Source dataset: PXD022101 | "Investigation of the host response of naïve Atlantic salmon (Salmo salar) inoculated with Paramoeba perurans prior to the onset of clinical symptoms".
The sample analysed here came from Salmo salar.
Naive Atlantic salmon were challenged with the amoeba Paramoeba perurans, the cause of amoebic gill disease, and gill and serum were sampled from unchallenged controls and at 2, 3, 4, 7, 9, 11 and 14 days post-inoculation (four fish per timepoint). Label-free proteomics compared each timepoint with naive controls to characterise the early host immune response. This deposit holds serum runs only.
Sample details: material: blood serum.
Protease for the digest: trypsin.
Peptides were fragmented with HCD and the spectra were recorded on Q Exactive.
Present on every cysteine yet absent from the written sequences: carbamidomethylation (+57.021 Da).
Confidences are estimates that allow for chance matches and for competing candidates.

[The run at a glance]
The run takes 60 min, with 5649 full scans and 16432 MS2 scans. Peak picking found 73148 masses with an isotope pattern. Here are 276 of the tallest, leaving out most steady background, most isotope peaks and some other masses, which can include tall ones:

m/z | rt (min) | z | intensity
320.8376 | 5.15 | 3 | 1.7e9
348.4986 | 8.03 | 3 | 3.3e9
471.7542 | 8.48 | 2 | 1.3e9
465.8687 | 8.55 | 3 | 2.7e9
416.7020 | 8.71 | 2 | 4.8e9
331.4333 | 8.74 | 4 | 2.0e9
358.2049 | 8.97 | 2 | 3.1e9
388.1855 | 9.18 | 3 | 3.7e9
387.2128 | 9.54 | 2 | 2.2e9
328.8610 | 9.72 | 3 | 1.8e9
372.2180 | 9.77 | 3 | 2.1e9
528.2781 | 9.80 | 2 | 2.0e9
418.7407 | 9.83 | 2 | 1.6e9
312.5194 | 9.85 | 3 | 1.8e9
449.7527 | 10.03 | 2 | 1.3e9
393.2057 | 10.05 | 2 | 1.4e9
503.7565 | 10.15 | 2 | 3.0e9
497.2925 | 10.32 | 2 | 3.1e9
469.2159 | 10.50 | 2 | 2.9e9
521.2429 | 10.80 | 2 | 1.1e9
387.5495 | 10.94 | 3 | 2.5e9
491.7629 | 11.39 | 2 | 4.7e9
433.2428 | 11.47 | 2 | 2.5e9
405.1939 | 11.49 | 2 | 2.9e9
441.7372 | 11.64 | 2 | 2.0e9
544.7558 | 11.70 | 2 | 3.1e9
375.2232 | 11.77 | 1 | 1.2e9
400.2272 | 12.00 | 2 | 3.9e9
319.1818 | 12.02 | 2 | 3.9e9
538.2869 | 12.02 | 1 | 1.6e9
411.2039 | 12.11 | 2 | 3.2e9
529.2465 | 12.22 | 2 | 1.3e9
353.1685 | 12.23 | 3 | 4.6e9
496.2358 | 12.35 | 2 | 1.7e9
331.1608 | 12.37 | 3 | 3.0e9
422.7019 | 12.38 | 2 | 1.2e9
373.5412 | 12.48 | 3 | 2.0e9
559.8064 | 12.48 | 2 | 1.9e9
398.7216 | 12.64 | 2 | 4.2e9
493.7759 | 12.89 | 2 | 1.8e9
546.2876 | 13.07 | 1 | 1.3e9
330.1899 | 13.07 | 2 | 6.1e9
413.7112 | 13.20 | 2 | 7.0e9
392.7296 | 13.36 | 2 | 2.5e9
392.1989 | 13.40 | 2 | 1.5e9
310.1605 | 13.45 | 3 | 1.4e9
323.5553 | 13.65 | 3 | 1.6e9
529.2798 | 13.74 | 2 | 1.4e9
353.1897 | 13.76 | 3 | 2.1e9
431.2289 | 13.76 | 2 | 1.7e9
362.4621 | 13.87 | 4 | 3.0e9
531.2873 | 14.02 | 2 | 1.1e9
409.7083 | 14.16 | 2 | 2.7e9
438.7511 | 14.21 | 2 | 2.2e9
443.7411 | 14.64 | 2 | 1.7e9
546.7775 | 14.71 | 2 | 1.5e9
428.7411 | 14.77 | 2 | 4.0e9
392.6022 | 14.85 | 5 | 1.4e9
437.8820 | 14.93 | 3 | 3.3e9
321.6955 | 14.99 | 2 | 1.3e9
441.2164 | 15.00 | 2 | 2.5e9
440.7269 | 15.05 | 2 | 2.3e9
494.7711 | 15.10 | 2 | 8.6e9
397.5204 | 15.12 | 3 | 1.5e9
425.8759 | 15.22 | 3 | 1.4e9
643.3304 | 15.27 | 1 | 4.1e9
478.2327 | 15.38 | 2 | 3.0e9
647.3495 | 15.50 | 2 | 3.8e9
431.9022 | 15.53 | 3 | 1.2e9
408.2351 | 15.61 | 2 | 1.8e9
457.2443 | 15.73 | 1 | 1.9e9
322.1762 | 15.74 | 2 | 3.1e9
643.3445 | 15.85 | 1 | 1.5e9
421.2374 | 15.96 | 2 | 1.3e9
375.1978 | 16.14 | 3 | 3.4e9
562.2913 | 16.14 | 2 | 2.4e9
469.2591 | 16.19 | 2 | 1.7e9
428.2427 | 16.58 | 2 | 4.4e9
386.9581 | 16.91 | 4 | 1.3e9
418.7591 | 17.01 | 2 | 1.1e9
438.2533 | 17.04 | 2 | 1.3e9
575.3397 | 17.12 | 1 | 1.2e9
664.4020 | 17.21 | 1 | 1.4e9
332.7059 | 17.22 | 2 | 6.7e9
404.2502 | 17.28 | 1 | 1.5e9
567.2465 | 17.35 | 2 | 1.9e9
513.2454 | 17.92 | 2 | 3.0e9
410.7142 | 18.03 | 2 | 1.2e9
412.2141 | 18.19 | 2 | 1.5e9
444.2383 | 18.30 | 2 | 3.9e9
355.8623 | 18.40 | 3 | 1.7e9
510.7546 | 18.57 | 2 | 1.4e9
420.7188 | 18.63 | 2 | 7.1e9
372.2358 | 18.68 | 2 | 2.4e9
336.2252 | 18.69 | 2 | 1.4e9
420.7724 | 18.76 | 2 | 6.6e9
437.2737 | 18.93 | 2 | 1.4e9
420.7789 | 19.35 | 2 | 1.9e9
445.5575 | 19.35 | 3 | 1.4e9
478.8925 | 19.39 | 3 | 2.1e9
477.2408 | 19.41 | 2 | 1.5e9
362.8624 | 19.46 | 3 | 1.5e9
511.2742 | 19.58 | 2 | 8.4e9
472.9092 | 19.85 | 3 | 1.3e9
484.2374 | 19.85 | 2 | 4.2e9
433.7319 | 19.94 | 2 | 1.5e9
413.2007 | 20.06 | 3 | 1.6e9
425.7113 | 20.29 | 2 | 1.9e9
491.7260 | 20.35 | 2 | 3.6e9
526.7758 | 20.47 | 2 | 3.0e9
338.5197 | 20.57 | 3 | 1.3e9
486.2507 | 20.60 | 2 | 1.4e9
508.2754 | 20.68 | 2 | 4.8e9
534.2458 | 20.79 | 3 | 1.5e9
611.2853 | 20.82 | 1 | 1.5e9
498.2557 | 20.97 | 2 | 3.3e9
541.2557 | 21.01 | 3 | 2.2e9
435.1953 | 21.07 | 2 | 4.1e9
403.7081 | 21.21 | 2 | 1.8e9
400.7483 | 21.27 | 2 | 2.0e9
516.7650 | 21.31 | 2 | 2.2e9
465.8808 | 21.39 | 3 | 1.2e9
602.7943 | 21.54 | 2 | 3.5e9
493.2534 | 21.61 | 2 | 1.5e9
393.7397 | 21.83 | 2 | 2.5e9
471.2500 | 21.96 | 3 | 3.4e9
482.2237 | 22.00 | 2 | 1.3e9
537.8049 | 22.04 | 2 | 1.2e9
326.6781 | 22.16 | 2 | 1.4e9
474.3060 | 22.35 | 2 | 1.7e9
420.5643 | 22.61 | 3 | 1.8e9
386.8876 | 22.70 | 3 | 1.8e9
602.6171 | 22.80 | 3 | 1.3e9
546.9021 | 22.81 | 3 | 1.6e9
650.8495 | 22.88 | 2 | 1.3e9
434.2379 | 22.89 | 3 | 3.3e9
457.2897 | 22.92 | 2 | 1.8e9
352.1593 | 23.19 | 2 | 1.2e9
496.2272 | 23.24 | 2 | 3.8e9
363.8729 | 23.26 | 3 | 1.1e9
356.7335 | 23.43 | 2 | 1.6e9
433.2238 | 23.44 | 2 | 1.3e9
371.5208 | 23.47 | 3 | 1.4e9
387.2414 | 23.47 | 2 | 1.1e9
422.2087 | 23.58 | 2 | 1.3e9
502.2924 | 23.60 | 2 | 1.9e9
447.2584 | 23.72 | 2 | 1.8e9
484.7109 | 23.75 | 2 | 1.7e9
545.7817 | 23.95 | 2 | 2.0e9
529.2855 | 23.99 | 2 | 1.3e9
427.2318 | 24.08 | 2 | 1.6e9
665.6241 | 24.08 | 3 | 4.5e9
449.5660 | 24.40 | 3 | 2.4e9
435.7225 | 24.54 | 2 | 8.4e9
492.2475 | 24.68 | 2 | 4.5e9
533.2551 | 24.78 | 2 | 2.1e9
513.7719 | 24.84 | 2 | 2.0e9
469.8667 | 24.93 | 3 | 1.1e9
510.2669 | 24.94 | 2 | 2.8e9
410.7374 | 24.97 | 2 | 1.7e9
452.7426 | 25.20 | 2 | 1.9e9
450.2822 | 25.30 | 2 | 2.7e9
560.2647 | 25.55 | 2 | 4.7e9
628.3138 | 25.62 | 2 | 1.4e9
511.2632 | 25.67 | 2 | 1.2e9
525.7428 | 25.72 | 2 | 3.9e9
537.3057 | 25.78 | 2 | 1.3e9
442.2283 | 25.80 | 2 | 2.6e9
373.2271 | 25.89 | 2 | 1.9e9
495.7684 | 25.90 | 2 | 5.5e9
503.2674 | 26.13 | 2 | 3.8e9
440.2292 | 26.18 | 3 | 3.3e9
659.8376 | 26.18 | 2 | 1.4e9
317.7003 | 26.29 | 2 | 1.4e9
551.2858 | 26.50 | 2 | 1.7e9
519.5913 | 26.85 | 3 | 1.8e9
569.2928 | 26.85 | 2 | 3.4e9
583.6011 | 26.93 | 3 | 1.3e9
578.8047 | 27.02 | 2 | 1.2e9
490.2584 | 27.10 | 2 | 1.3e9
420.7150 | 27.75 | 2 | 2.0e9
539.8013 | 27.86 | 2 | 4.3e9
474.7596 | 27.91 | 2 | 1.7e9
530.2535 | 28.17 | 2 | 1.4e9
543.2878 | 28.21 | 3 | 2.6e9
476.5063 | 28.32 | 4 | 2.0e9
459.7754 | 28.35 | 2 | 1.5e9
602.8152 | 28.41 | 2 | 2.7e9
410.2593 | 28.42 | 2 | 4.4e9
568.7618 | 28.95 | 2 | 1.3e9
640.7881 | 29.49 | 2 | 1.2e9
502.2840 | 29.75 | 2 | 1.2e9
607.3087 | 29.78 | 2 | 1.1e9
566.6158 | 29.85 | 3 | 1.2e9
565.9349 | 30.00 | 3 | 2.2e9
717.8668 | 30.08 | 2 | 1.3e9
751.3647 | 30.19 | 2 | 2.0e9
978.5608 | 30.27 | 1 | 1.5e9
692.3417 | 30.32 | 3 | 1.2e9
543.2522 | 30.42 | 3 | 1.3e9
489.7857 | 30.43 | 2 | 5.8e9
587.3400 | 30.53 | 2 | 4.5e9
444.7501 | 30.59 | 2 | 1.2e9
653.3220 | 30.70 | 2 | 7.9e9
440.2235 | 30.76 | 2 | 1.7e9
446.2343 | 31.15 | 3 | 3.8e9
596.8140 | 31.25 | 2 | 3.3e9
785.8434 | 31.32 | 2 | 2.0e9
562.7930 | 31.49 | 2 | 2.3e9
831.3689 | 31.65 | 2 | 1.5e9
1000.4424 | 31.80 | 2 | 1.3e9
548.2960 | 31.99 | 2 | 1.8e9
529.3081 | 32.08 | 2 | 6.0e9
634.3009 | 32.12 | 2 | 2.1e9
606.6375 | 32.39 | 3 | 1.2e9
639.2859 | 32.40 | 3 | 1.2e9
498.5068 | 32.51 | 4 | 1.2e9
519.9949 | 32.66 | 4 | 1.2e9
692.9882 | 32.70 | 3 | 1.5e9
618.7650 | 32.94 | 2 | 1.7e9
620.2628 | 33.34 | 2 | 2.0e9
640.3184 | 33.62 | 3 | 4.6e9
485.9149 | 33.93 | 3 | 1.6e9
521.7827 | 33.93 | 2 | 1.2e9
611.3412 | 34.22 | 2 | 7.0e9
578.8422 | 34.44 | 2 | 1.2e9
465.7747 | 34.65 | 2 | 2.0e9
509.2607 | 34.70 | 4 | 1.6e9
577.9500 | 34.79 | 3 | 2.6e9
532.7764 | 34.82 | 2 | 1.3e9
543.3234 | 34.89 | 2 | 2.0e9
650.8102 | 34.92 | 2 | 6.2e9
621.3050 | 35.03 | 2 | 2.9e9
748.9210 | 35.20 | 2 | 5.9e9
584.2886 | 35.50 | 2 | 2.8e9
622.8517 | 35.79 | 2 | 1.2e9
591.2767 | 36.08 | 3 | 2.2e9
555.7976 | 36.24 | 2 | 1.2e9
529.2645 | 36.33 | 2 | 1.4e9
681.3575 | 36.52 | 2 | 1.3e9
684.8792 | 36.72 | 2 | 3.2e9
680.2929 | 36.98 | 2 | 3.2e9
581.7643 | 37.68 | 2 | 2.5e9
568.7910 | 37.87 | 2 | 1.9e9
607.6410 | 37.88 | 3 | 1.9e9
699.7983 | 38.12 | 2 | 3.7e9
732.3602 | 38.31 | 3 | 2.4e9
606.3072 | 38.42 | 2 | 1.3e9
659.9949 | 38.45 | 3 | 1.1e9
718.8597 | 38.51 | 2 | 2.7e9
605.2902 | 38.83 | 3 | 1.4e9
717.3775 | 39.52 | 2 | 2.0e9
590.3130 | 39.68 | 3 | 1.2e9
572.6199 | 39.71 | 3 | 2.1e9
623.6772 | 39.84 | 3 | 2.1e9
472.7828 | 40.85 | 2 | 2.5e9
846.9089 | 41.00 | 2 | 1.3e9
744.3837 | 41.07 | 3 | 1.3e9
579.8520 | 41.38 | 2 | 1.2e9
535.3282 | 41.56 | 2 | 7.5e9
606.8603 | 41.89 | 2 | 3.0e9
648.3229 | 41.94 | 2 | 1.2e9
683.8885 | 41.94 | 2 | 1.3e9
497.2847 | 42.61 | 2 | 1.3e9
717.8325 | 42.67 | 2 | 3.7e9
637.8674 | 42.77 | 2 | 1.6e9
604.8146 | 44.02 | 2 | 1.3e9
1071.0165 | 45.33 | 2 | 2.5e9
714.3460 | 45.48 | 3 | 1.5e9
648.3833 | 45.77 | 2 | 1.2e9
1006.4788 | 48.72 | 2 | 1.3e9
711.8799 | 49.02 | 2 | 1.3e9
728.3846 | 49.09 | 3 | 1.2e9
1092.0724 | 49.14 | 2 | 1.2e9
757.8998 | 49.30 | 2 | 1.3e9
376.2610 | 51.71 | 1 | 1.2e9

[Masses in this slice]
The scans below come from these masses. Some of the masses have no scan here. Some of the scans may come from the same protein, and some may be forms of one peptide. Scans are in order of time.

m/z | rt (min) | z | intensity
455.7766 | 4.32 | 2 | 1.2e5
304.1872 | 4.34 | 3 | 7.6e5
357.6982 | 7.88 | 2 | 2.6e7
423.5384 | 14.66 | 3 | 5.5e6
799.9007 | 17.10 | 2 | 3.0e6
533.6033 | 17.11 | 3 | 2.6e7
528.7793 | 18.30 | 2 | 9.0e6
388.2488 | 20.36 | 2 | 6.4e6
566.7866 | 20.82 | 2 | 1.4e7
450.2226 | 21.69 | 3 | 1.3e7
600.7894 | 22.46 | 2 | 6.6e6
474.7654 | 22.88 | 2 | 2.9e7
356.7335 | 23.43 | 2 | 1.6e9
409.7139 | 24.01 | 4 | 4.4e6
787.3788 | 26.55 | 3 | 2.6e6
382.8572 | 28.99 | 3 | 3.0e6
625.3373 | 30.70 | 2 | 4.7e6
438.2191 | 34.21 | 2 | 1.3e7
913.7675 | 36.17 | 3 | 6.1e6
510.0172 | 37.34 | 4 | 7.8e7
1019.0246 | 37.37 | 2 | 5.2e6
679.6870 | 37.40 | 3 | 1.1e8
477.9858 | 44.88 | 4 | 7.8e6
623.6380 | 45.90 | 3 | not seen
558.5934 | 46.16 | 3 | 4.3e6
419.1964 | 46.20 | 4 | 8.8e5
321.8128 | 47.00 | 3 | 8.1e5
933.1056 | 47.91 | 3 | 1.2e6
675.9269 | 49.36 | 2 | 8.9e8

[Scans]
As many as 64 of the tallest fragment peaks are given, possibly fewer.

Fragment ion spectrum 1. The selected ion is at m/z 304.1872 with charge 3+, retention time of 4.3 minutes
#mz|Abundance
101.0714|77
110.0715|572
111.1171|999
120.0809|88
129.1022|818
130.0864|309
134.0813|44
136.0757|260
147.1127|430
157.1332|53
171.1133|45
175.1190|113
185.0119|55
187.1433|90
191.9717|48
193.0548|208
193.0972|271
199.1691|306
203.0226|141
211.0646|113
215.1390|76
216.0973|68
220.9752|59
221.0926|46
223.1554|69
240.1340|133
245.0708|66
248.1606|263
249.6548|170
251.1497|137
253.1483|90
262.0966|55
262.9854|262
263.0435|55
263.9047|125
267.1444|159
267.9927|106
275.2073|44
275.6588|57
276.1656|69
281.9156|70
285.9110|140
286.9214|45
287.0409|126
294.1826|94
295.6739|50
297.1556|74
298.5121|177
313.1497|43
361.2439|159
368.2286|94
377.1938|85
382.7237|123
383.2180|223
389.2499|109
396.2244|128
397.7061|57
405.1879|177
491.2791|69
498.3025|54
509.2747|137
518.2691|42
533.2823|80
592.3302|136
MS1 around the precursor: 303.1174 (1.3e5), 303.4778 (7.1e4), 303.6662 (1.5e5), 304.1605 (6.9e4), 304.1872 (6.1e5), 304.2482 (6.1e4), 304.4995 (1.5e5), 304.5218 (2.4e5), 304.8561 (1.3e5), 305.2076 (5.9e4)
Fragment annotation:
  101.0714 imm Q
  110.0715 imm H
  120.0809 b2-H2O++
  129.1022 y1-H2O
  130.0864 y1-NH3
  147.1127 y1
  240.1340 b2-NH3
  248.1606 y2
  249.6548 y4++
  267.1444 b5-NH3++
  275.6588 b5++
  297.1556 b3-NH3
  298.5121 precursor-NH3+++
  361.2439 y3
  382.7237 b7++
  383.2180 y7-NH3++
  396.2244 b4-NH3
  498.3025 y4
  533.2823 b5-NH3
Call: KQGVHLTK, probability 99%

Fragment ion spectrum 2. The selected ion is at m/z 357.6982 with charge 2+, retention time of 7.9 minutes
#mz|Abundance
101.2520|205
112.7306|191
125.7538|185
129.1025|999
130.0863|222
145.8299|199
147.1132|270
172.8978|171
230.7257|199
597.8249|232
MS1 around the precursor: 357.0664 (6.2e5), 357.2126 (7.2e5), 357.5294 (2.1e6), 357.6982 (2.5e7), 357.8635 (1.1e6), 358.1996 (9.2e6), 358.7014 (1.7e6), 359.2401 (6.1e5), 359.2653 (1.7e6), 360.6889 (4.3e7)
Fragment annotation:
  129.1025 y1-H2O
  130.0863 y1-NH3
  147.1132 y1
Call: KNGNGPK, probability 35%

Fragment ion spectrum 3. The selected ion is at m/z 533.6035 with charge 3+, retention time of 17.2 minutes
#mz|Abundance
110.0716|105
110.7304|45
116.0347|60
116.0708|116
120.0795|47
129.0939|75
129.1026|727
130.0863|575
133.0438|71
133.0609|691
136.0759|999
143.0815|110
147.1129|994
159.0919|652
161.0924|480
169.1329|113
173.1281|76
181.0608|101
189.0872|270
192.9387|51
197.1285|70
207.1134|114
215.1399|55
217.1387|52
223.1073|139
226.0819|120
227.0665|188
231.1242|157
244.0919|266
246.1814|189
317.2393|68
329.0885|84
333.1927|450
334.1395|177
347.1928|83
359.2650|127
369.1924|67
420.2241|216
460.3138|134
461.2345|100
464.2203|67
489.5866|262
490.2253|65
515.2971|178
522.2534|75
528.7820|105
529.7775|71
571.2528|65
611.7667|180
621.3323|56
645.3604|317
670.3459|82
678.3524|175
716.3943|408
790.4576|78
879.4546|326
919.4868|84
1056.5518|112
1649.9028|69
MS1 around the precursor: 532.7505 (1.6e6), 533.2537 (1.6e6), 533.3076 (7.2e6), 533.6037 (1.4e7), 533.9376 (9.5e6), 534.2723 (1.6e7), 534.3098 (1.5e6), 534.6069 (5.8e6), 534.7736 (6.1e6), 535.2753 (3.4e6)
Fragment annotation:
  110.0716 imm H
  129.1026 y1-H2O
  130.0863 y1-NH3
  133.0438 imm C(cam)
  147.1129 y1
  226.0819 b2-H2O
  227.0665 b2-NH3
  244.0919 b2
  246.1814 y2
  359.2650 y3
  460.3138 y4
  528.7820 y9++
  611.7667 b11-H2O++
  621.3323 y11++
  678.3524 y12++
  716.3943 y6-NH3
  790.4576 y7
  919.4868 y8
  1056.5518 y9
Call: DQNGKHEGCLTLVK, probability 99%

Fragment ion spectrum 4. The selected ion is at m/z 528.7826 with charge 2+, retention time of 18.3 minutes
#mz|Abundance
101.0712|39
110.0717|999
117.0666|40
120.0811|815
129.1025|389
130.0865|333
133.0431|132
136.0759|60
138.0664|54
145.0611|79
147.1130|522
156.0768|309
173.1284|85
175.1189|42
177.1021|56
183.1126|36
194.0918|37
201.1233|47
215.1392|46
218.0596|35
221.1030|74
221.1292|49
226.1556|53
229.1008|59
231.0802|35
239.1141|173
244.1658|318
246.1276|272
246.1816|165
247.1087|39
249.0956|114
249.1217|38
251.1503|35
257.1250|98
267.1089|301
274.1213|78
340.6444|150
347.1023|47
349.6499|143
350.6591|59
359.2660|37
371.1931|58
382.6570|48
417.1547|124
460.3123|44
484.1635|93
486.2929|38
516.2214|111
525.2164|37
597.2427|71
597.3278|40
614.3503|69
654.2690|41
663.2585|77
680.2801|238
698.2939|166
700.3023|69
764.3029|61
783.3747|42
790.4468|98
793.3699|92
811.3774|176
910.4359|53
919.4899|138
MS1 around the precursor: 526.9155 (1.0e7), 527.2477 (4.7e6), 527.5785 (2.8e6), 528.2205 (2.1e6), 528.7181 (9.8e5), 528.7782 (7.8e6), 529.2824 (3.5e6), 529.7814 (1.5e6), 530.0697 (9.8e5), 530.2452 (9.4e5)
Compared with scan 3, the neutral mass is about 542.24 Da lighter. Recurring here: that scan's y1, y2, y3, y4, y7 and y8.
Fragment annotation:
  110.0717 imm H
  129.1025 y1-H2O
  130.0865 y1-NH3
  133.0431 imm C(cam)
  147.1130 y1
  215.1392 LT internal
  218.0596 GC internal
  239.1141 a2
  246.1276 CL-CO internal
  246.1816 y2
  249.0956 b2-H2O
  267.1089 b2
  274.1213 CL internal
  340.6444 b6-H2O++
  347.1023 EGC internal
  349.6499 b6++
  359.2660 y3
  460.3123 y4
  484.1635 b4
  597.2427 b5
  680.2801 b6-H2O
  698.2939 b6
  790.4468 y7
  793.3699 b7-H2O
  811.3774 b7
  919.4899 y8
Call: HEGCLTLVK, probability 90%
Likely co-fragmented peptide: SGFTM(ox)VCTH, 2+, precursor 528.22. Ions: b2 145.0611, y1 156.0768, y2 257.1250, y3 417.1547, y4 516.2214, y5 663.2585, y6 764.3029

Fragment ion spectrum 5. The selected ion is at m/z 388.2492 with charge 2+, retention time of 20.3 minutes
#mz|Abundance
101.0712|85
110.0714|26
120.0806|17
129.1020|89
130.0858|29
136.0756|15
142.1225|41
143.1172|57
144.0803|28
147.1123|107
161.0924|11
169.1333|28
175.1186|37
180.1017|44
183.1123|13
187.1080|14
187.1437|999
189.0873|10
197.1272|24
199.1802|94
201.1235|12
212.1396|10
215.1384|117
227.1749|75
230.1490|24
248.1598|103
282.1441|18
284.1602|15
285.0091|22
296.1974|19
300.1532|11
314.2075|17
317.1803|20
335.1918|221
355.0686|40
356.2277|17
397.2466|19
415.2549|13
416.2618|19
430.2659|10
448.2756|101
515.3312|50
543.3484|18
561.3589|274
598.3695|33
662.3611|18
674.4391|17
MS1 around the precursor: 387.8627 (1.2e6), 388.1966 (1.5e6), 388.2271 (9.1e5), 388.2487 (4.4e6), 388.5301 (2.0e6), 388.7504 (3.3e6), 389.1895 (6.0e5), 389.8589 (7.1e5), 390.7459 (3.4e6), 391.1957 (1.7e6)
Fragment annotation:
  129.1020 y1-H2O
  130.0858 y1-NH3
  147.1123 y1
  161.0924 ST-CO internal
  183.1123 LS-H2O internal
  187.1437 a2
  189.0873 ST internal
  197.1272 b2-H2O
  199.1802 II-CO internal
  201.1235 LS internal
  215.1384 b2
  227.1749 II internal
  230.1490 y2-H2O
  248.1598 y2
  296.1974 ILS-H2O internal
  314.2075 ILS internal
  317.1803 y3-H2O
  335.1918 y3
  415.2549 ILST internal
  430.2659 y4-H2O
  448.2756 y4
  543.3484 y5-H2O
  561.3589 y5
  674.4391 y6
Call: TIILSTK, probability 50%; alternatively TILLSTK, probability 50%

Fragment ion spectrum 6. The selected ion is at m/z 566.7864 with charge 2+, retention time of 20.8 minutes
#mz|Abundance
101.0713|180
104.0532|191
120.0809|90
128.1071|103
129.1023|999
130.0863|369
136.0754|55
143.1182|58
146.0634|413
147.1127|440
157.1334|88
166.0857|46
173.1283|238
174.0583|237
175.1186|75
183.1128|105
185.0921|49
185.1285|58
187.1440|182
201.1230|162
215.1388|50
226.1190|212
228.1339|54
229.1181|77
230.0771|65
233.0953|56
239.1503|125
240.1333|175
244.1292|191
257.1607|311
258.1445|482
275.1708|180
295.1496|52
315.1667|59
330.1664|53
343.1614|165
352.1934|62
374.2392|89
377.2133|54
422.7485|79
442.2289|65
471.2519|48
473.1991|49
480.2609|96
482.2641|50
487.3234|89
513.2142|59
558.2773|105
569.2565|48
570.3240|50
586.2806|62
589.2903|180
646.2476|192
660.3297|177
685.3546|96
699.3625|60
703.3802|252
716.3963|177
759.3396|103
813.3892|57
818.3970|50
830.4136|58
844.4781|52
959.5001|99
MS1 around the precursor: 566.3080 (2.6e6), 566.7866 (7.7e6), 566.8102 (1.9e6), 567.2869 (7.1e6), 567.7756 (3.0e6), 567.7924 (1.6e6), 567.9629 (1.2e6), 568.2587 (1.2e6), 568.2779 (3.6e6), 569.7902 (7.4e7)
Fragment annotation:
  101.0713 imm Q
  104.0532 imm M
  129.1023 y1-H2O
  130.0863 y1-NH3
  146.0634 a1
  147.1127 y1
  174.0583 b1
  257.1607 y2-H2O
  258.1445 y2-NH3
  275.1708 y2
  343.1614 NDL internal
  374.2392 y3
  422.7485 y7++
  442.2289 NDLV internal
  471.2519 y8-H2O++
  473.1991 DKND internal
  480.2609 y8++
  487.3234 y4
  513.2142 b4-H2O
  558.2773 precursor-NH3++
  646.2476 b5
  699.3625 y6-NH3
  716.3963 y6
  759.3396 b6
Call: (ac)-MDKNDLVQK, probability 99%

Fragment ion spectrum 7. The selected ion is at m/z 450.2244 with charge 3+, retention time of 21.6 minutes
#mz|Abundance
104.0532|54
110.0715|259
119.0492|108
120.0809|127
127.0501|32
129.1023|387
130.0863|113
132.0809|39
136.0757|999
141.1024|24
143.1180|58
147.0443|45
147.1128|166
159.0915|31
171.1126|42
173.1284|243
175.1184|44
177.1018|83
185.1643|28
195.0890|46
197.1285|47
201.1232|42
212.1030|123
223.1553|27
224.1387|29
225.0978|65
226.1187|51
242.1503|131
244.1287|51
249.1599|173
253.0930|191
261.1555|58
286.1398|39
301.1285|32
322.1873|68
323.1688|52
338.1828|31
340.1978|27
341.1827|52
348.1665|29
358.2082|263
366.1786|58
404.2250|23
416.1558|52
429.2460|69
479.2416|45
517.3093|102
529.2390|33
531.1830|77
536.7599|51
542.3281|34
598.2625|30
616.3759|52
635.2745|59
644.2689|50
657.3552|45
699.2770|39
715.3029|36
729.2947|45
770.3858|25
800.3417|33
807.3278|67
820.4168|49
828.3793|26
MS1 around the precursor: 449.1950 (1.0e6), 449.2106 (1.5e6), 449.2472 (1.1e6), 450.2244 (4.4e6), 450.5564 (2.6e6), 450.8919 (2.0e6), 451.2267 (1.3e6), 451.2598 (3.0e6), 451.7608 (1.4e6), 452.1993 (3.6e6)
Fragment annotation:
  110.0715 imm H
  129.1023 y1-H2O
  130.0863 y1-NH3
  136.0757 imm Y
  147.1128 y1
  212.1030 PN internal
  225.0978 DH-CO internal
  244.1287 y2-NH3
  249.1599 a2
  253.0930 DH internal
  261.1555 y2
  301.1285 HY internal
  340.1978 y3-H2O
  341.1827 y3-NH3
  358.2082 y3
  366.1786 IDH internal
  416.1558 DHY internal
  429.2460 y4
  479.2416 y8++
  529.2390 b4
  531.1830 DHYD internal
  536.7599 y9++
  542.3281 y5
  657.3552 y6
  807.3278 b6
  820.4168 y7
Call: YIDHYDIAPNK, probability 99%

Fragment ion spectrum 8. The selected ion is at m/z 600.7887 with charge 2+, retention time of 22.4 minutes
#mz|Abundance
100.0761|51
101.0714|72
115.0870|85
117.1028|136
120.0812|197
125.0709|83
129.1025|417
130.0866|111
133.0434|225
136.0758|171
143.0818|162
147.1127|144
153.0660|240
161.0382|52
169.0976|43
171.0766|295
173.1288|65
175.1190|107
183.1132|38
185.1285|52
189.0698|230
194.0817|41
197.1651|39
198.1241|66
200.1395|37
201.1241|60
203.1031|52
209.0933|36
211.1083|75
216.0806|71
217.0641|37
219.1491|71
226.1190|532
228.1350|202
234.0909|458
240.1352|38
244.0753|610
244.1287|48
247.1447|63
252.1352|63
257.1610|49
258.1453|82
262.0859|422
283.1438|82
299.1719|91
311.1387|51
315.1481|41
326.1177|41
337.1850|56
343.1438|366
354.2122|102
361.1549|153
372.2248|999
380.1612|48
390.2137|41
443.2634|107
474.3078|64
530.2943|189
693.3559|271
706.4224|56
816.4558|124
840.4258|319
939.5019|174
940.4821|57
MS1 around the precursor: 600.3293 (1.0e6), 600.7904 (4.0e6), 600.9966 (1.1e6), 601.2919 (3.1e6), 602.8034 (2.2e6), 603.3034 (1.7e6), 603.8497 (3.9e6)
Fragment annotation:
  101.0714 imm Q
  120.0812 imm F
  129.1025 y1-H2O
  130.0866 y1-NH3
  133.0434 a1
  136.0758 imm Y
  147.1127 y1
  169.0976 AP internal
  173.1288 TV-CO internal
  183.1132 TV-H2O internal
  198.1241 PQ-CO internal
  201.1241 TV internal
  219.1491 VF-CO internal
  226.1190 PQ internal
  234.0909 a2
  244.0753 b2-H2O
  247.1447 VF internal
  257.1610 y2-H2O
  258.1453 y2-NH3
  262.0859 b2
  283.1438 FY-CO internal
  311.1387 FY internal
  343.1438 b3-H2O
  354.2122 y3-H2O
  361.1549 b3
  372.2248 y3
  443.2634 y4
  530.2943 y5
  693.3559 y6
  840.4258 y7
  939.5019 y8
Call: CTVFYSAPQK, probability 99%

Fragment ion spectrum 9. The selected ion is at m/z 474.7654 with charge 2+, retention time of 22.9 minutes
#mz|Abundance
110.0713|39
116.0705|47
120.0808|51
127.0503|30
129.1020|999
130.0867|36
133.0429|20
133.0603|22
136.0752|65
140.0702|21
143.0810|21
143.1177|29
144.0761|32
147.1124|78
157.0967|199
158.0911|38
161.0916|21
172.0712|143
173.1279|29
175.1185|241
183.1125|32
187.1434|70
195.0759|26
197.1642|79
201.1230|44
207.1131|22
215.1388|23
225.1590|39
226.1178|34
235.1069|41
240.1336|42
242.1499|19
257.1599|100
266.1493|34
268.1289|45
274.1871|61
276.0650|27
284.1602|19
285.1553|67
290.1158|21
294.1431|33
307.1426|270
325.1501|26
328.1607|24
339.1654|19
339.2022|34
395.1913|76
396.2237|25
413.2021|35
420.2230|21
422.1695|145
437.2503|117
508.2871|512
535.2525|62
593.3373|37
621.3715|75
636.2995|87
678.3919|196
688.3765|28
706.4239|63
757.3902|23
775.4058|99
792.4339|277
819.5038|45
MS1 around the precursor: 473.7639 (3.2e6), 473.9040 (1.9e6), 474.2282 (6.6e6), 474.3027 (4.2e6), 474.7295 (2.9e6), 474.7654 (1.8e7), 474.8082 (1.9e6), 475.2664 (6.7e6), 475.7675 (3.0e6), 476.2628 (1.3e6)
Fragment annotation:
  129.1020 a2
  136.0752 imm Y
  144.0761 NG-CO internal
  157.0967 b2
  158.0911 y1-NH3
  172.0712 NG internal
  175.1185 y1
  207.1131 AY-CO internal
  235.1069 AY internal
  242.1499 GIA internal
  257.1599 y2-NH3
  274.1871 y2
  285.1553 NGI internal
  328.1607 b4
  420.2230 y3-NH3
  437.2503 y3
  508.2871 y4
  621.3715 y5
  678.3919 y6
  757.3902 b8-NH3
  775.4058 y7-NH3
  792.4339 y7
Call: GVNGIAYVR, probability 99%

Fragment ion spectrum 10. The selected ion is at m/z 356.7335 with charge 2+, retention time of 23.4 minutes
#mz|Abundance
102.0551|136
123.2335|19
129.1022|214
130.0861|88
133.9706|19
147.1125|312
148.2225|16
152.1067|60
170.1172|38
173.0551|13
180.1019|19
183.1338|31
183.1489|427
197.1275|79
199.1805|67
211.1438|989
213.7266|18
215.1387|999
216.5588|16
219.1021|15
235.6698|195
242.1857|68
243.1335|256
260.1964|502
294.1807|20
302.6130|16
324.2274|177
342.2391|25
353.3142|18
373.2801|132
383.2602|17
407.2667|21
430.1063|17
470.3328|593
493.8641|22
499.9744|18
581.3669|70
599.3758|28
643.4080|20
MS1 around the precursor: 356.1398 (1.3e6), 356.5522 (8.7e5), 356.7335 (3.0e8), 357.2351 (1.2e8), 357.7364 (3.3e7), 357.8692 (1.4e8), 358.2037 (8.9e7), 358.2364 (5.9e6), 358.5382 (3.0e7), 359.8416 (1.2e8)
Fragment annotation: none
Call: no reliable match

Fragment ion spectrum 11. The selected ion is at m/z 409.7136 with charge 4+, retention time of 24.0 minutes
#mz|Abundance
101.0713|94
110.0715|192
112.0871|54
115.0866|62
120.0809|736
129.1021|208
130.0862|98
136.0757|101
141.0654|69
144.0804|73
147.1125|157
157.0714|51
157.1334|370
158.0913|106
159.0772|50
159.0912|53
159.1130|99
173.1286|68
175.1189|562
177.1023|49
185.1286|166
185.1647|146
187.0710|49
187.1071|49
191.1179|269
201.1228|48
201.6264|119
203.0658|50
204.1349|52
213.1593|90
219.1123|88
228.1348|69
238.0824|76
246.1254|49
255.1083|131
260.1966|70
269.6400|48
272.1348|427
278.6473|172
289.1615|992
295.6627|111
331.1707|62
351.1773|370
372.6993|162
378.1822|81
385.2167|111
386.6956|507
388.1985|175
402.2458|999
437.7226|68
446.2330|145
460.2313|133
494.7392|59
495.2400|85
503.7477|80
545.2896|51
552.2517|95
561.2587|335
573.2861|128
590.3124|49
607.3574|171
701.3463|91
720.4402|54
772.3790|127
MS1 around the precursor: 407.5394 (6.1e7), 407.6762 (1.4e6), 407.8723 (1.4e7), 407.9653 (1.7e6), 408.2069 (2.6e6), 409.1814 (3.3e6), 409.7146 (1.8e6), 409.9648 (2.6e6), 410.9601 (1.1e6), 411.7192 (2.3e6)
Fragment annotation:
  101.0713 imm Q
  110.0715 imm H
  112.0871 imm R-NH3
  120.0809 imm F
  157.1334 a2
  158.0913 y1-NH3
  175.1189 y1
  185.1286 b2
  191.1179 AF-CO internal
  201.6264 y3++
  203.0658 SD internal
  219.1123 AF internal
  228.1348 LN internal
  272.1348 y2-NH3
  289.1615 y2
  351.1773 b6++
  378.1822 b7-NH3++
  385.2167 y3-NH3
  386.6956 b7++
  402.2458 y3
  460.2313 b8++
  494.7392 b9-H2O++
  503.7477 b9++
  545.2896 a5
  552.2517 b10-H2O++
  561.2587 b10++
  573.2861 b5
  701.3463 b6
  772.3790 b7
Call: ALNHHQAFSDIINR, probability 99%

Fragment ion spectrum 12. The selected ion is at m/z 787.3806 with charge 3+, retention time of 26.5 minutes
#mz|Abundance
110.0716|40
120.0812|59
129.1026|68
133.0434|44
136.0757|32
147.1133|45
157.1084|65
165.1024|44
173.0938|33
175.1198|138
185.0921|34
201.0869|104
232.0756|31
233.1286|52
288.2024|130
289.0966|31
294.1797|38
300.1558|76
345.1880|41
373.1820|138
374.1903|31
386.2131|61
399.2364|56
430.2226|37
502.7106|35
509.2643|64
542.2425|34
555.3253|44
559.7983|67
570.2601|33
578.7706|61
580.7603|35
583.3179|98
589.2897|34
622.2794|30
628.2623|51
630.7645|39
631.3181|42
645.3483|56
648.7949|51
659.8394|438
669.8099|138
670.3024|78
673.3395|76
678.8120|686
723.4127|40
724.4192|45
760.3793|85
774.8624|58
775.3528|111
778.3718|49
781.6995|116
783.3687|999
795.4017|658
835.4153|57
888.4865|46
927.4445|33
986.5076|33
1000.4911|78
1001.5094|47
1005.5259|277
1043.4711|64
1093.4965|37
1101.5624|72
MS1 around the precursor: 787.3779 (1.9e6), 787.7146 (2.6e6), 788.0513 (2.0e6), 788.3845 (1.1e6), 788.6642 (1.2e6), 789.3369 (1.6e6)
Fragment annotation:
  120.0812 imm F
  133.0434 imm C(cam)
  136.0757 imm Y
  157.1084 y1-H2O
  175.1198 y1
  185.0921 PS internal
  289.0966 QC internal
  345.1880 a3
  373.1820 b3
  386.2131 y3
  509.2643 y9++
  555.3253 a5
  580.7603 y10-NH3++
  583.3179 b5
  589.2897 y10++
  774.8624 y13-NH3++
  778.3718 b7-NH3
  781.6995 precursor-NH3+++
  783.3687 y13++
  795.4017 b7
  1000.4911 y9-NH3
  1093.4965 b19++
Call: RSEPIPDPYQCPSGFSRPNR, probability 90%

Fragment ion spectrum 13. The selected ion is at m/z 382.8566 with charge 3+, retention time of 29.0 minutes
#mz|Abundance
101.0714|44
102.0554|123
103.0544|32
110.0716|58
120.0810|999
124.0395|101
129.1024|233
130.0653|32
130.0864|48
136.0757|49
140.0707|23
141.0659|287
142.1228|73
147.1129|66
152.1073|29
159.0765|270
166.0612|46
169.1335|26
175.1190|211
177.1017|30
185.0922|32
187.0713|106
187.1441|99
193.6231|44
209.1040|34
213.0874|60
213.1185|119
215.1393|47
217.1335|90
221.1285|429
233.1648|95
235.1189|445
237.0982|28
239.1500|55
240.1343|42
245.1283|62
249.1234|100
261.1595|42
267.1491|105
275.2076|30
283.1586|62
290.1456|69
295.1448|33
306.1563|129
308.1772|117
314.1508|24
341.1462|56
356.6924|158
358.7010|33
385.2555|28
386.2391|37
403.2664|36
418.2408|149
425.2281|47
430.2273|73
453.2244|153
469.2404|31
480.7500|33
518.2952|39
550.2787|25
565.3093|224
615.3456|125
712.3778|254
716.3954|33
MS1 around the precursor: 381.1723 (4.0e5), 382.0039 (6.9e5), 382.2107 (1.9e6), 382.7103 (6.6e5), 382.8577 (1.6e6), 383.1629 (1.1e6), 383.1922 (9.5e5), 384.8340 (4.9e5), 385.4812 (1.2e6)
Fragment annotation:
  102.0554 imm E
  120.0810 imm F
  159.0765 a2
  175.1190 y1
  187.0713 b2
  283.1586 y4++
  290.1456 y2
  356.6924 y5++
  418.2408 y3
  430.2273 y6++
  480.7500 y7++
  565.3093 y4
  712.3778 y5
Call: GETFFFKDR, probability 99%
Likely co-fragmented peptide: PHAFPFLTPDQKK, 4+, precursor 382.21. Ions: y1 147.1129, b2 235.1189, y2 275.2076, b3 306.1563, y3 403.2664, b4 453.2244, y4 518.2952, b5 550.2787, y5 615.3456, y6 716.3954

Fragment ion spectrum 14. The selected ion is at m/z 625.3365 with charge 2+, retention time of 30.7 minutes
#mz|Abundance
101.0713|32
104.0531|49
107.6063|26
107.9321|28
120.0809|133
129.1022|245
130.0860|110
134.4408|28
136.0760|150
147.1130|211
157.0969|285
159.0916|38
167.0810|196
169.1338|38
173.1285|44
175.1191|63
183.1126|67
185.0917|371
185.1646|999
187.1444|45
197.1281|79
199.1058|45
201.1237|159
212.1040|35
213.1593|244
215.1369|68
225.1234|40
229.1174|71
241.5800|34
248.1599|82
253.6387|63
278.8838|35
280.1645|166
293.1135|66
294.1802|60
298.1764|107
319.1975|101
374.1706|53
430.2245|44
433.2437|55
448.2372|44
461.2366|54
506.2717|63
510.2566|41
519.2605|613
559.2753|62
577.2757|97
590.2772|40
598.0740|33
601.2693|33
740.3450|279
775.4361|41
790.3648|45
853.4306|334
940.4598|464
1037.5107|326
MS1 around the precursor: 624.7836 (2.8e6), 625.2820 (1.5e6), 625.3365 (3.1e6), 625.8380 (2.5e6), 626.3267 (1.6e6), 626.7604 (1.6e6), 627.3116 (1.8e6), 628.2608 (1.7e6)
Fragment annotation:
  129.1022 y1-H2O
  130.0860 y1-NH3
  136.0760 imm Y
  147.1130 y1
  157.0969 PS-CO internal
  167.0810 PS-H2O internal
  173.1285 SL-CO internal
  183.1126 SL-H2O internal
  185.0917 PS internal
  185.1646 a2
  201.1237 SL internal
  213.1593 b2
  248.1599 y2
  280.1645 IPS-H2O internal
  293.1135 YE internal
  298.1764 IPS internal
  319.1975 y3
  430.2245 y4-H2O
  448.2372 y4
  461.2366 PSLY internal
  510.2566 y9-H2O++
  519.2605 y9++
  559.2753 y5-H2O
  577.2757 y5
  590.2772 PSLYE internal
  740.3450 y6
  853.4306 y7
  940.4598 y8
  1037.5107 y9
Call: VIPSLYEEATK, probability 99%

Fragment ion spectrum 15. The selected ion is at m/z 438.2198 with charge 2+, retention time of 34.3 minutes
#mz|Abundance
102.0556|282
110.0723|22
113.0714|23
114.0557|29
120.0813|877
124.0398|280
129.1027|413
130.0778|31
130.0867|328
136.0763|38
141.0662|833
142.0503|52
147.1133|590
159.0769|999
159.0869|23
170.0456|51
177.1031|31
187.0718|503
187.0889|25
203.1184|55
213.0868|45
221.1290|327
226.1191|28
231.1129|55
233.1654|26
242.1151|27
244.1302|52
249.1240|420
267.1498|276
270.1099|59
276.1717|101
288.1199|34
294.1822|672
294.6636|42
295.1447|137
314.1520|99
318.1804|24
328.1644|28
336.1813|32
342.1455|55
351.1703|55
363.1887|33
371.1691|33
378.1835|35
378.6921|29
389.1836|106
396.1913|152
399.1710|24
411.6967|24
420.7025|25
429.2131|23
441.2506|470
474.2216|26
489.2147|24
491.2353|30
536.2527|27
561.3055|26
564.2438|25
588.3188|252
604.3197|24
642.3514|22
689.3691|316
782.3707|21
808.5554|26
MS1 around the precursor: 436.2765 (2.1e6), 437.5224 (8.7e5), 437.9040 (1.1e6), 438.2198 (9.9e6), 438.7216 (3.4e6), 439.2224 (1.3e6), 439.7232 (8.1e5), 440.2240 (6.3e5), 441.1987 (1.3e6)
Against scan 13, the neutral mass is about 271.12 Da lighter. The peaks in common include scan 13's b2. Moved by the same mass, divided by the ion's charge: that scan's y3 to 147.1133 (y1 here), y4 to 294.1822 (y2 here), y5 to 441.2506 (y3 here), y6++ to 294.6636 (y4++ here).
Fragment annotation:
  102.0556 imm E
  120.0813 imm F
  129.1027 y1-H2O
  130.0867 y1-NH3
  147.1133 y1
  159.0769 a2
  187.0718 b2
  221.1290 TF-CO internal
  231.1129 TF-H2O internal
  249.1240 TF internal
  267.1498 FF-CO internal
  270.1099 b3-H2O
  276.1717 y2-H2O
  288.1199 b3
  294.1822 y2
  294.6636 y4++
  295.1447 FF internal
  336.1813 y5-H2O++
  378.1835 TFF-H2O internal
  396.1913 TFF internal
  429.2131 precursor-H2O++
  441.2506 y3
  564.2438 b5-H2O
  588.3188 y4
  689.3691 y5
Call: GETFFFK, probability 99%

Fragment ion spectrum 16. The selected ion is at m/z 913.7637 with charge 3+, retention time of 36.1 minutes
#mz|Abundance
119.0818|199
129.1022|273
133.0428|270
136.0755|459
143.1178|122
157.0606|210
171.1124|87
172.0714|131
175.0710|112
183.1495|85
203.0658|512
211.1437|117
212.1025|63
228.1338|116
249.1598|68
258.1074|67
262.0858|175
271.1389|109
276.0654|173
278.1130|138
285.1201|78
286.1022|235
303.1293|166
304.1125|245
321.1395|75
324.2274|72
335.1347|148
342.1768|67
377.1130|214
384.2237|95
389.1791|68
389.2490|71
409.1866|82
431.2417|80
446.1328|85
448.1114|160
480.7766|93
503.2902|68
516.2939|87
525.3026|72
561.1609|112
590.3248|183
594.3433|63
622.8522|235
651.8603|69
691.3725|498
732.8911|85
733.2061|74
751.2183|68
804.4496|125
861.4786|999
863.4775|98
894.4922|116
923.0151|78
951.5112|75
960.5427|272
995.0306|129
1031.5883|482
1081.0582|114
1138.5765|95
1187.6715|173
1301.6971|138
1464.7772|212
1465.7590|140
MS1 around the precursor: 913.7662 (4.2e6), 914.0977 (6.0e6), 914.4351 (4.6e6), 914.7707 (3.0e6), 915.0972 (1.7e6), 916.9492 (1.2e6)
Fragment annotation:
  129.1022 y1-H2O
  133.0428 imm C(cam)
  136.0755 imm Y
  143.1178 VA-CO internal
  171.1124 VA internal
  172.0714 NG internal
  175.0710 a2
  183.1495 PL-CO internal
  203.0658 b2
  211.1437 PL internal
  212.1025 GGP internal
  228.1338 GVA internal
  262.0858 TC internal
  271.1389 NGV internal
  276.0654 CD internal
  278.1130 YN internal
  285.1201 TSN-H2O internal
  286.1022 b3-H2O
  303.1293 TSN internal
  304.1125 b3
  324.2274 PLL internal
  335.1347 YNG internal
  342.1768 NGVA internal
  377.1130 DTC internal
  389.2490 y4
  431.2417 y9++
  446.1328 b4-H2O
  448.1114 CDGD internal
  480.7766 y10++
  503.2902 y5
  516.2939 y11++
  561.1609 b5-H2O
  590.3248 y6
  594.3433 y13++
  691.3725 y7
  732.8911 y15++
  733.2061 b7-H2O
  751.2183 b7
  804.4496 y8
  861.4786 y9
  894.4922 y18++
  923.0151 y19++
  960.5427 y10
  995.0306 y21++
  1031.5883 y11
  1081.0582 y23++
  1138.5765 y24++
  1187.6715 y13
  1464.7772 y15
Call: SDTCDGDSGGPLLYNGVAVGITSNGGKK, probability 99%

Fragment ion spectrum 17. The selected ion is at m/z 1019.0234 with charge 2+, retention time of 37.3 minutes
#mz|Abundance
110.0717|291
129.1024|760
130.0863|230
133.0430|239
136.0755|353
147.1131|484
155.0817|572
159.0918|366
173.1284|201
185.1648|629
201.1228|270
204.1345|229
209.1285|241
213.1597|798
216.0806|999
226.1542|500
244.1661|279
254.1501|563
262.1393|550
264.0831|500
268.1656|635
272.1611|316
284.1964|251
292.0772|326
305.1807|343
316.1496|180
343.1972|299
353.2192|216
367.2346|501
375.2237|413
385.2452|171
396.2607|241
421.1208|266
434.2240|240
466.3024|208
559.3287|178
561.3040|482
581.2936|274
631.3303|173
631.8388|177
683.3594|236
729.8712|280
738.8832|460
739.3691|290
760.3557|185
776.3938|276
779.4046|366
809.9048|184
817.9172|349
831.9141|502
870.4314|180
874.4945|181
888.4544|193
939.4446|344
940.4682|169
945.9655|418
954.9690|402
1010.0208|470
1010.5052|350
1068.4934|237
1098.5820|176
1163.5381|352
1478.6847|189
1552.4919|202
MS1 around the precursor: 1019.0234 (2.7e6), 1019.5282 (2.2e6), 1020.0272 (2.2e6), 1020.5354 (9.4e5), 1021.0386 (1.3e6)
Fragment annotation:
  110.0717 imm H
  129.1024 y1-H2O
  130.0863 y1-NH3
  136.0755 imm Y
  147.1131 y1
  155.0817 PG internal
  159.0918 imm W
  173.1284 IS-CO internal
  201.1228 IS internal
  209.1285 b2-NH3
  226.1542 b2
  262.1393 y2
  268.1656 PGL internal
  375.2237 y3
  396.2607 b4
  559.3287 b5
  561.3040 y4
  631.3303 b11++
  729.8712 b13-H2O++
  738.8832 b13++
  776.3938 y6
  831.9141 b14++
  874.4945 b8
  888.4544 b15++
  939.4446 y7
  945.9655 b16++
  954.9690 y16++
  1010.0208 precursor-H2O++
  1010.5052 precursor-NH3++
  1098.5820 b10
  1163.5381 y9
Call: KPGLYTTISHYSQWIDK, probability 99%

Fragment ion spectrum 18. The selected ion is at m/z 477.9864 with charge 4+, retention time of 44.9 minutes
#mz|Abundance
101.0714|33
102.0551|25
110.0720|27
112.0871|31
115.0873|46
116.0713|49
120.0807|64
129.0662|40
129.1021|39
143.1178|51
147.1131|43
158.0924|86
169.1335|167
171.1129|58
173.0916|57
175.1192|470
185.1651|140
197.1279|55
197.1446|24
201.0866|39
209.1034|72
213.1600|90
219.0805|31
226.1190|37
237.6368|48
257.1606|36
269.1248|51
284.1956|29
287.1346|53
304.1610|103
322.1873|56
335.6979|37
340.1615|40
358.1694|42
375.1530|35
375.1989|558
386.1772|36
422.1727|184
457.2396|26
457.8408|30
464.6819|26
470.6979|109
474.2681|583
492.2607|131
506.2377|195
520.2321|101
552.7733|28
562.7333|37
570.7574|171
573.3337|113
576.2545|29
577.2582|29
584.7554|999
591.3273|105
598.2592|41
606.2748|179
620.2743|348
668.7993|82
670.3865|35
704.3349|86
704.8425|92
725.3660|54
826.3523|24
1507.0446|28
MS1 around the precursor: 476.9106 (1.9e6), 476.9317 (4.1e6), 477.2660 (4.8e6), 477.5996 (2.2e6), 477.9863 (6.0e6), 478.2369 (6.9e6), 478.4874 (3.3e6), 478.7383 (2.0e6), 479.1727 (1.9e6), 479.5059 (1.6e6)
Fragment annotation: none
Call: unknown

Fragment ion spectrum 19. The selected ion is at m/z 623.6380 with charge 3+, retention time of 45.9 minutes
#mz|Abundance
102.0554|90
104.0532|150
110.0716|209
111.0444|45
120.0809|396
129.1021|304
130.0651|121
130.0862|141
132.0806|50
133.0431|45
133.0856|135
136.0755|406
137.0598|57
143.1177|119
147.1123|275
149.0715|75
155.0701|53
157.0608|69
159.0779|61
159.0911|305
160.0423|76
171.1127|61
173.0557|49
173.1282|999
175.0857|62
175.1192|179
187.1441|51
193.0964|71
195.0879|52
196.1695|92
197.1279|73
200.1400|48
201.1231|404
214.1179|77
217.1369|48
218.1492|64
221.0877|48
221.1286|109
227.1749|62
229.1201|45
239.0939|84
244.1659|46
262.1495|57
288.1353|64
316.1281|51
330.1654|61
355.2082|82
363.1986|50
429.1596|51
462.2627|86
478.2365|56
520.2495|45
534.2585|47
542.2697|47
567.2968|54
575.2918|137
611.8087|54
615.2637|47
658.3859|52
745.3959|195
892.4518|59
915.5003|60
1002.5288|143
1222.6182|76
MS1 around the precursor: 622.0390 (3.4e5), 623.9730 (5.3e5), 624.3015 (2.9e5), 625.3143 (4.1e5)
Fragment annotation: none
Call: no reliable match

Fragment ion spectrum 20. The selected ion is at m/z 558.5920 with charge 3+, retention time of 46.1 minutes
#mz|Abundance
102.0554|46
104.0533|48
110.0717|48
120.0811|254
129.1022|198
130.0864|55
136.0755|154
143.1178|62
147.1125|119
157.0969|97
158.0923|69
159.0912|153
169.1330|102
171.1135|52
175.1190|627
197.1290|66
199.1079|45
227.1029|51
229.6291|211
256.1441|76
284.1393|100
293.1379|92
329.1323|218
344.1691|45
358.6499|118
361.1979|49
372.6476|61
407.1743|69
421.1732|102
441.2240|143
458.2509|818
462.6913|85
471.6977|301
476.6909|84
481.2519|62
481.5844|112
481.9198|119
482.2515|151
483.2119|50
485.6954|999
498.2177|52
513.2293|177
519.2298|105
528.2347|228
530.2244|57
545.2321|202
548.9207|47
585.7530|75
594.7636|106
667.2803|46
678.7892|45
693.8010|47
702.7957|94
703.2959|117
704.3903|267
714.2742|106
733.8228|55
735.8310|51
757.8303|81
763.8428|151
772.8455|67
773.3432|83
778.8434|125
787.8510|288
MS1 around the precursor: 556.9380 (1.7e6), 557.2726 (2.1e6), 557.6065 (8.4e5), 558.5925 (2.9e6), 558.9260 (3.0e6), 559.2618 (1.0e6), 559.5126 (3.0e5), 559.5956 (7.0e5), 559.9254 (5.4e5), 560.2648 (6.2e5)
Fragment annotation:
  102.0554 imm E
  120.0811 imm F
  129.1022 a2
  136.0755 imm Y
  143.1178 GL-CO internal
  157.0969 b2
  158.0923 y1-NH3
  159.0912 imm W
  169.1330 VP-CO internal
  171.1135 GL internal
  175.1190 y1
  197.1290 VP internal
  199.1079 PE-CO internal
  227.1029 PE internal
  229.6291 y3++
  256.1441 PW-CO internal
  284.1393 PW internal
  344.1691 y2-NH3
  361.1979 y2
  441.2240 y3-NH3
  458.2509 y3
  585.7530 y9++
  667.2803 y10++
  702.7957 y11++
  703.2959 y11++ 13C
  704.3903 y5
  778.8434 y13-H2O++
  787.8510 y13++
Call: VGLAYDSPEFVPWR, carrying a calcium ion in place of two protons (+37.947 Da) at an undetermined site, probability 90%

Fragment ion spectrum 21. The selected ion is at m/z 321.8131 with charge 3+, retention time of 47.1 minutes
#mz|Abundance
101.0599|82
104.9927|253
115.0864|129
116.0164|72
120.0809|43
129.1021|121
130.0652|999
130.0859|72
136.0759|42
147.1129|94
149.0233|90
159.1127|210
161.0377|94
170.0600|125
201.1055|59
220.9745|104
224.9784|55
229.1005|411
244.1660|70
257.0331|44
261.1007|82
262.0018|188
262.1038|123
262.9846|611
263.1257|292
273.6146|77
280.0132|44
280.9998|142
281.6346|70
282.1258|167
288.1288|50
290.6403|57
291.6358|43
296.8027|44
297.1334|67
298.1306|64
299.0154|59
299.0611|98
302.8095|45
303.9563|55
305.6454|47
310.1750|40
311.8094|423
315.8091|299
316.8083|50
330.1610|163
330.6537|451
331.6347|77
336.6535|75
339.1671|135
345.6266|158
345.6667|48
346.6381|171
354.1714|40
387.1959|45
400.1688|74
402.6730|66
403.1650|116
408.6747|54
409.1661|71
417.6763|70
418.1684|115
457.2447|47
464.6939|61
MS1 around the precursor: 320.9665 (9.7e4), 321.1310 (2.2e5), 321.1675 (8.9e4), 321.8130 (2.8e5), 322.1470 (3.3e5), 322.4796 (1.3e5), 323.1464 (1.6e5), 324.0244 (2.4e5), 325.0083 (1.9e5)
Fragment annotation: none
Call: unidentified

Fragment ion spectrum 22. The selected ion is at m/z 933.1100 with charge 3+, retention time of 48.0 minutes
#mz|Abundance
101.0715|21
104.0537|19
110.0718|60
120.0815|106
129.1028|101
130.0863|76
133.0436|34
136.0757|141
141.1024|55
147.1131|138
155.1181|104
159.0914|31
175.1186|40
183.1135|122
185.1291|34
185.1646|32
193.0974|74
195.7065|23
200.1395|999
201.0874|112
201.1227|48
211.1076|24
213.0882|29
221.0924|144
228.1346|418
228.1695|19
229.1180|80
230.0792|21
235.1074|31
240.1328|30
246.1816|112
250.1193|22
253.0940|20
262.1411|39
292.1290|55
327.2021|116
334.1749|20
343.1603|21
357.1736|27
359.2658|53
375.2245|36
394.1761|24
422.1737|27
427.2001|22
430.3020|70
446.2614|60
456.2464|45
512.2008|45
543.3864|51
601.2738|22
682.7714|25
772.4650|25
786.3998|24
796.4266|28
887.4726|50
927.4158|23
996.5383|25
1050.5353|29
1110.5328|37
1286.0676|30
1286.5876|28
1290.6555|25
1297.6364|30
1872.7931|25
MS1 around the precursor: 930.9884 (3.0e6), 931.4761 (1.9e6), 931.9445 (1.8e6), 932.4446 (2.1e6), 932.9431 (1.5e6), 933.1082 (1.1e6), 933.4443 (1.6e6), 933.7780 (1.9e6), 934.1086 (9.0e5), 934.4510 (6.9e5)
Fragment annotation:
  110.0718 imm H
  120.0815 imm F
  129.1028 y1-H2O
  130.0863 y1-NH3
  133.0436 imm C(cam)
  136.0757 imm Y
  147.1131 y1
  185.1291 IA internal
  200.1395 a2
  201.1227 VE-CO internal
  211.1076 b2-NH3
  213.0882 PD internal
  228.1346 b2
  228.1695 y2-H2O
  229.1180 VE internal
  230.0792 DN internal
  235.1074 FS internal
  246.1816 y2
  327.2021 b3
  334.1749 VFS internal
  343.1603 NDI internal
  359.2658 y3
  430.3020 y4
  456.2464 b4
  543.3864 y5
  772.4650 y7
Call: NIVEVFSHPDFCTSNYDNDIALVK, probability 90%

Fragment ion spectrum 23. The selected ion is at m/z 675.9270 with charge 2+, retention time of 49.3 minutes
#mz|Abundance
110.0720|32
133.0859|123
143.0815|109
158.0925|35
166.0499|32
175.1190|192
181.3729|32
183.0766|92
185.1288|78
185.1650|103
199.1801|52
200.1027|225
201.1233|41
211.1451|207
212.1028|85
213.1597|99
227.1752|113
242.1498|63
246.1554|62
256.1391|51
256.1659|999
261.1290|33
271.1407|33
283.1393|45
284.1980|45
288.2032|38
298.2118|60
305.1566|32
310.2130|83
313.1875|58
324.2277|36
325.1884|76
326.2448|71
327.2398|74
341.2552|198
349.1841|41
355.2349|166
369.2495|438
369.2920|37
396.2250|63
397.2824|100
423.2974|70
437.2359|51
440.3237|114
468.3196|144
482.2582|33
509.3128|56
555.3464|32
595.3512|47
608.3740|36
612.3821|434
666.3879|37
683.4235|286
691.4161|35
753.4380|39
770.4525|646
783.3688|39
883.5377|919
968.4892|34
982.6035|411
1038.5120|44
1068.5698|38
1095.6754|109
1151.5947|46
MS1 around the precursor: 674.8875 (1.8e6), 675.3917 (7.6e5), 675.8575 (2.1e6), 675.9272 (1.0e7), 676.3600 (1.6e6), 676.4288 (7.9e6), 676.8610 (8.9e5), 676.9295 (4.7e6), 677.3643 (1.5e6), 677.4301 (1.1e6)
Fragment annotation: none
Call: no peptide assigned

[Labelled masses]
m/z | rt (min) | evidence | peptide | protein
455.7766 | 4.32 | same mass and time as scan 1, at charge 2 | KQGVHLTK | Complement C4-B (A0A1S3NRS7)
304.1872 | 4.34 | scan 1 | KQGVHLTK | Complement C4-B (A0A1S3NRS7)
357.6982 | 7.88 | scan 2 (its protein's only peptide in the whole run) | KNGNGPK (only a guess) | Tyrosine-protein kinase (A0A1S3LVA6), if the peptide is right (rests on one peptide)
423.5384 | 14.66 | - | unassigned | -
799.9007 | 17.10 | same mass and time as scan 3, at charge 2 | DQNGKHEGCLTLVK | C-type lectin domain-containing protein (A0A1S3LBJ3)
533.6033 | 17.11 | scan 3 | DQNGKHEGCLTLVK | C-type lectin domain-containing protein (A0A1S3LBJ3)
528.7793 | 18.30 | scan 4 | HEGCLTLVK | C-type lectin domain-containing protein (A0A1S3LBJ3)
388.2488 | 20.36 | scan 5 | TIILSTK (I or L uncertain) | Complement C4-B (A0A1S3NRS7)
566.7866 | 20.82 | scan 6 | (ac)-MDKNDLVQK | 14-3-3 protein beta/alpha-2 (A0A1S3LHE4)
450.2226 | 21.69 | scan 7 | YIDHYDIAPNK | Complement C4-B (A0A1S3NRS7)
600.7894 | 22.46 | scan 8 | CTVFYSAPQK | Complement C4-B (A0A1S3NRS7)
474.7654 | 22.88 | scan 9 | GVNGIAYVR | Complement C4-B (A0A1S3NRS7)
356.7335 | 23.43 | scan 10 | unassigned | -
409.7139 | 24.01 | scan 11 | ALNHHQAFSDIINR | Complement C4-B (A0A1S3NRS7)
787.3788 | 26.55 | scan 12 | RSEPIPDPYQCPSGFSRPNR | C-type lectin domain-containing protein (A0A1S3LBJ3)
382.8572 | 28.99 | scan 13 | GETFFFKDR | 72 kDa type IV collagenase (A0A1S3KVU5)
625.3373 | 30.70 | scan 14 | VIPSLYEEATK | a variant or close relative of Complement C4-B (A0A1S3NRS7)
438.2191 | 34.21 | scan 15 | GETFFFK | 72 kDa type IV collagenase (A0A1S3KVU5)
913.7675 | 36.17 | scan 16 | SDTCDGDSGGPLLYNGVAVGITSNGGKK | trypsin (M4V2E4)
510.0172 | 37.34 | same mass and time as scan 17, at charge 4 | KPGLYTTISHYSQWIDK | trypsin (M4V2E4)
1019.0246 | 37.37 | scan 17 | KPGLYTTISHYSQWIDK | trypsin (M4V2E4)
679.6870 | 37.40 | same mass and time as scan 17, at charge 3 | KPGLYTTISHYSQWIDK | trypsin (M4V2E4)
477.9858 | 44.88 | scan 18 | unassigned | -
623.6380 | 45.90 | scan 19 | unassigned | -
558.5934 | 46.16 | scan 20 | VGLAYDSPEFVPWR with a calcium ion in place of two protons (+37.947 Da) (unlocalised) | lcn15
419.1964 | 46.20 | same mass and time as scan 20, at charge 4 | VGLAYDSPEFVPWR with a calcium ion in place of two protons (+37.947 Da) (unlocalised) | lcn15
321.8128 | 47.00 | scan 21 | unassigned | -
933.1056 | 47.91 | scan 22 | NIVEVFSHPDFCTSNYDNDIALVK | trypsin (M4V2E4)
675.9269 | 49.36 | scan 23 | unassigned | -

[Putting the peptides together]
- Scans 1, 5, 7, 8, 9, 11 and 14: 7 peptides of Complement C4-B (LOC106581002, A0A1S3NRS7) or of its close relatives.
- Scans 3, 4 and 12: 3 peptides of C-type lectin domain-containing protein (LOC106565579, A0A1S3LBJ3). These scans cover residues 42-61 and 133-146 of its 174 residues.
- Scans 13 and 15: 2 peptides of 72 kDa type IV collagenase (LOC106562416, A0A1S3KVU5). These scans cover residues 481-489 of its 659 residues.
- Scans 16, 17 and 22: 3 peptides of trypsin (LOC101448046, M4V2E4). These scans cover residues 60-83, 166-193 and 199-215 of its 219 residues.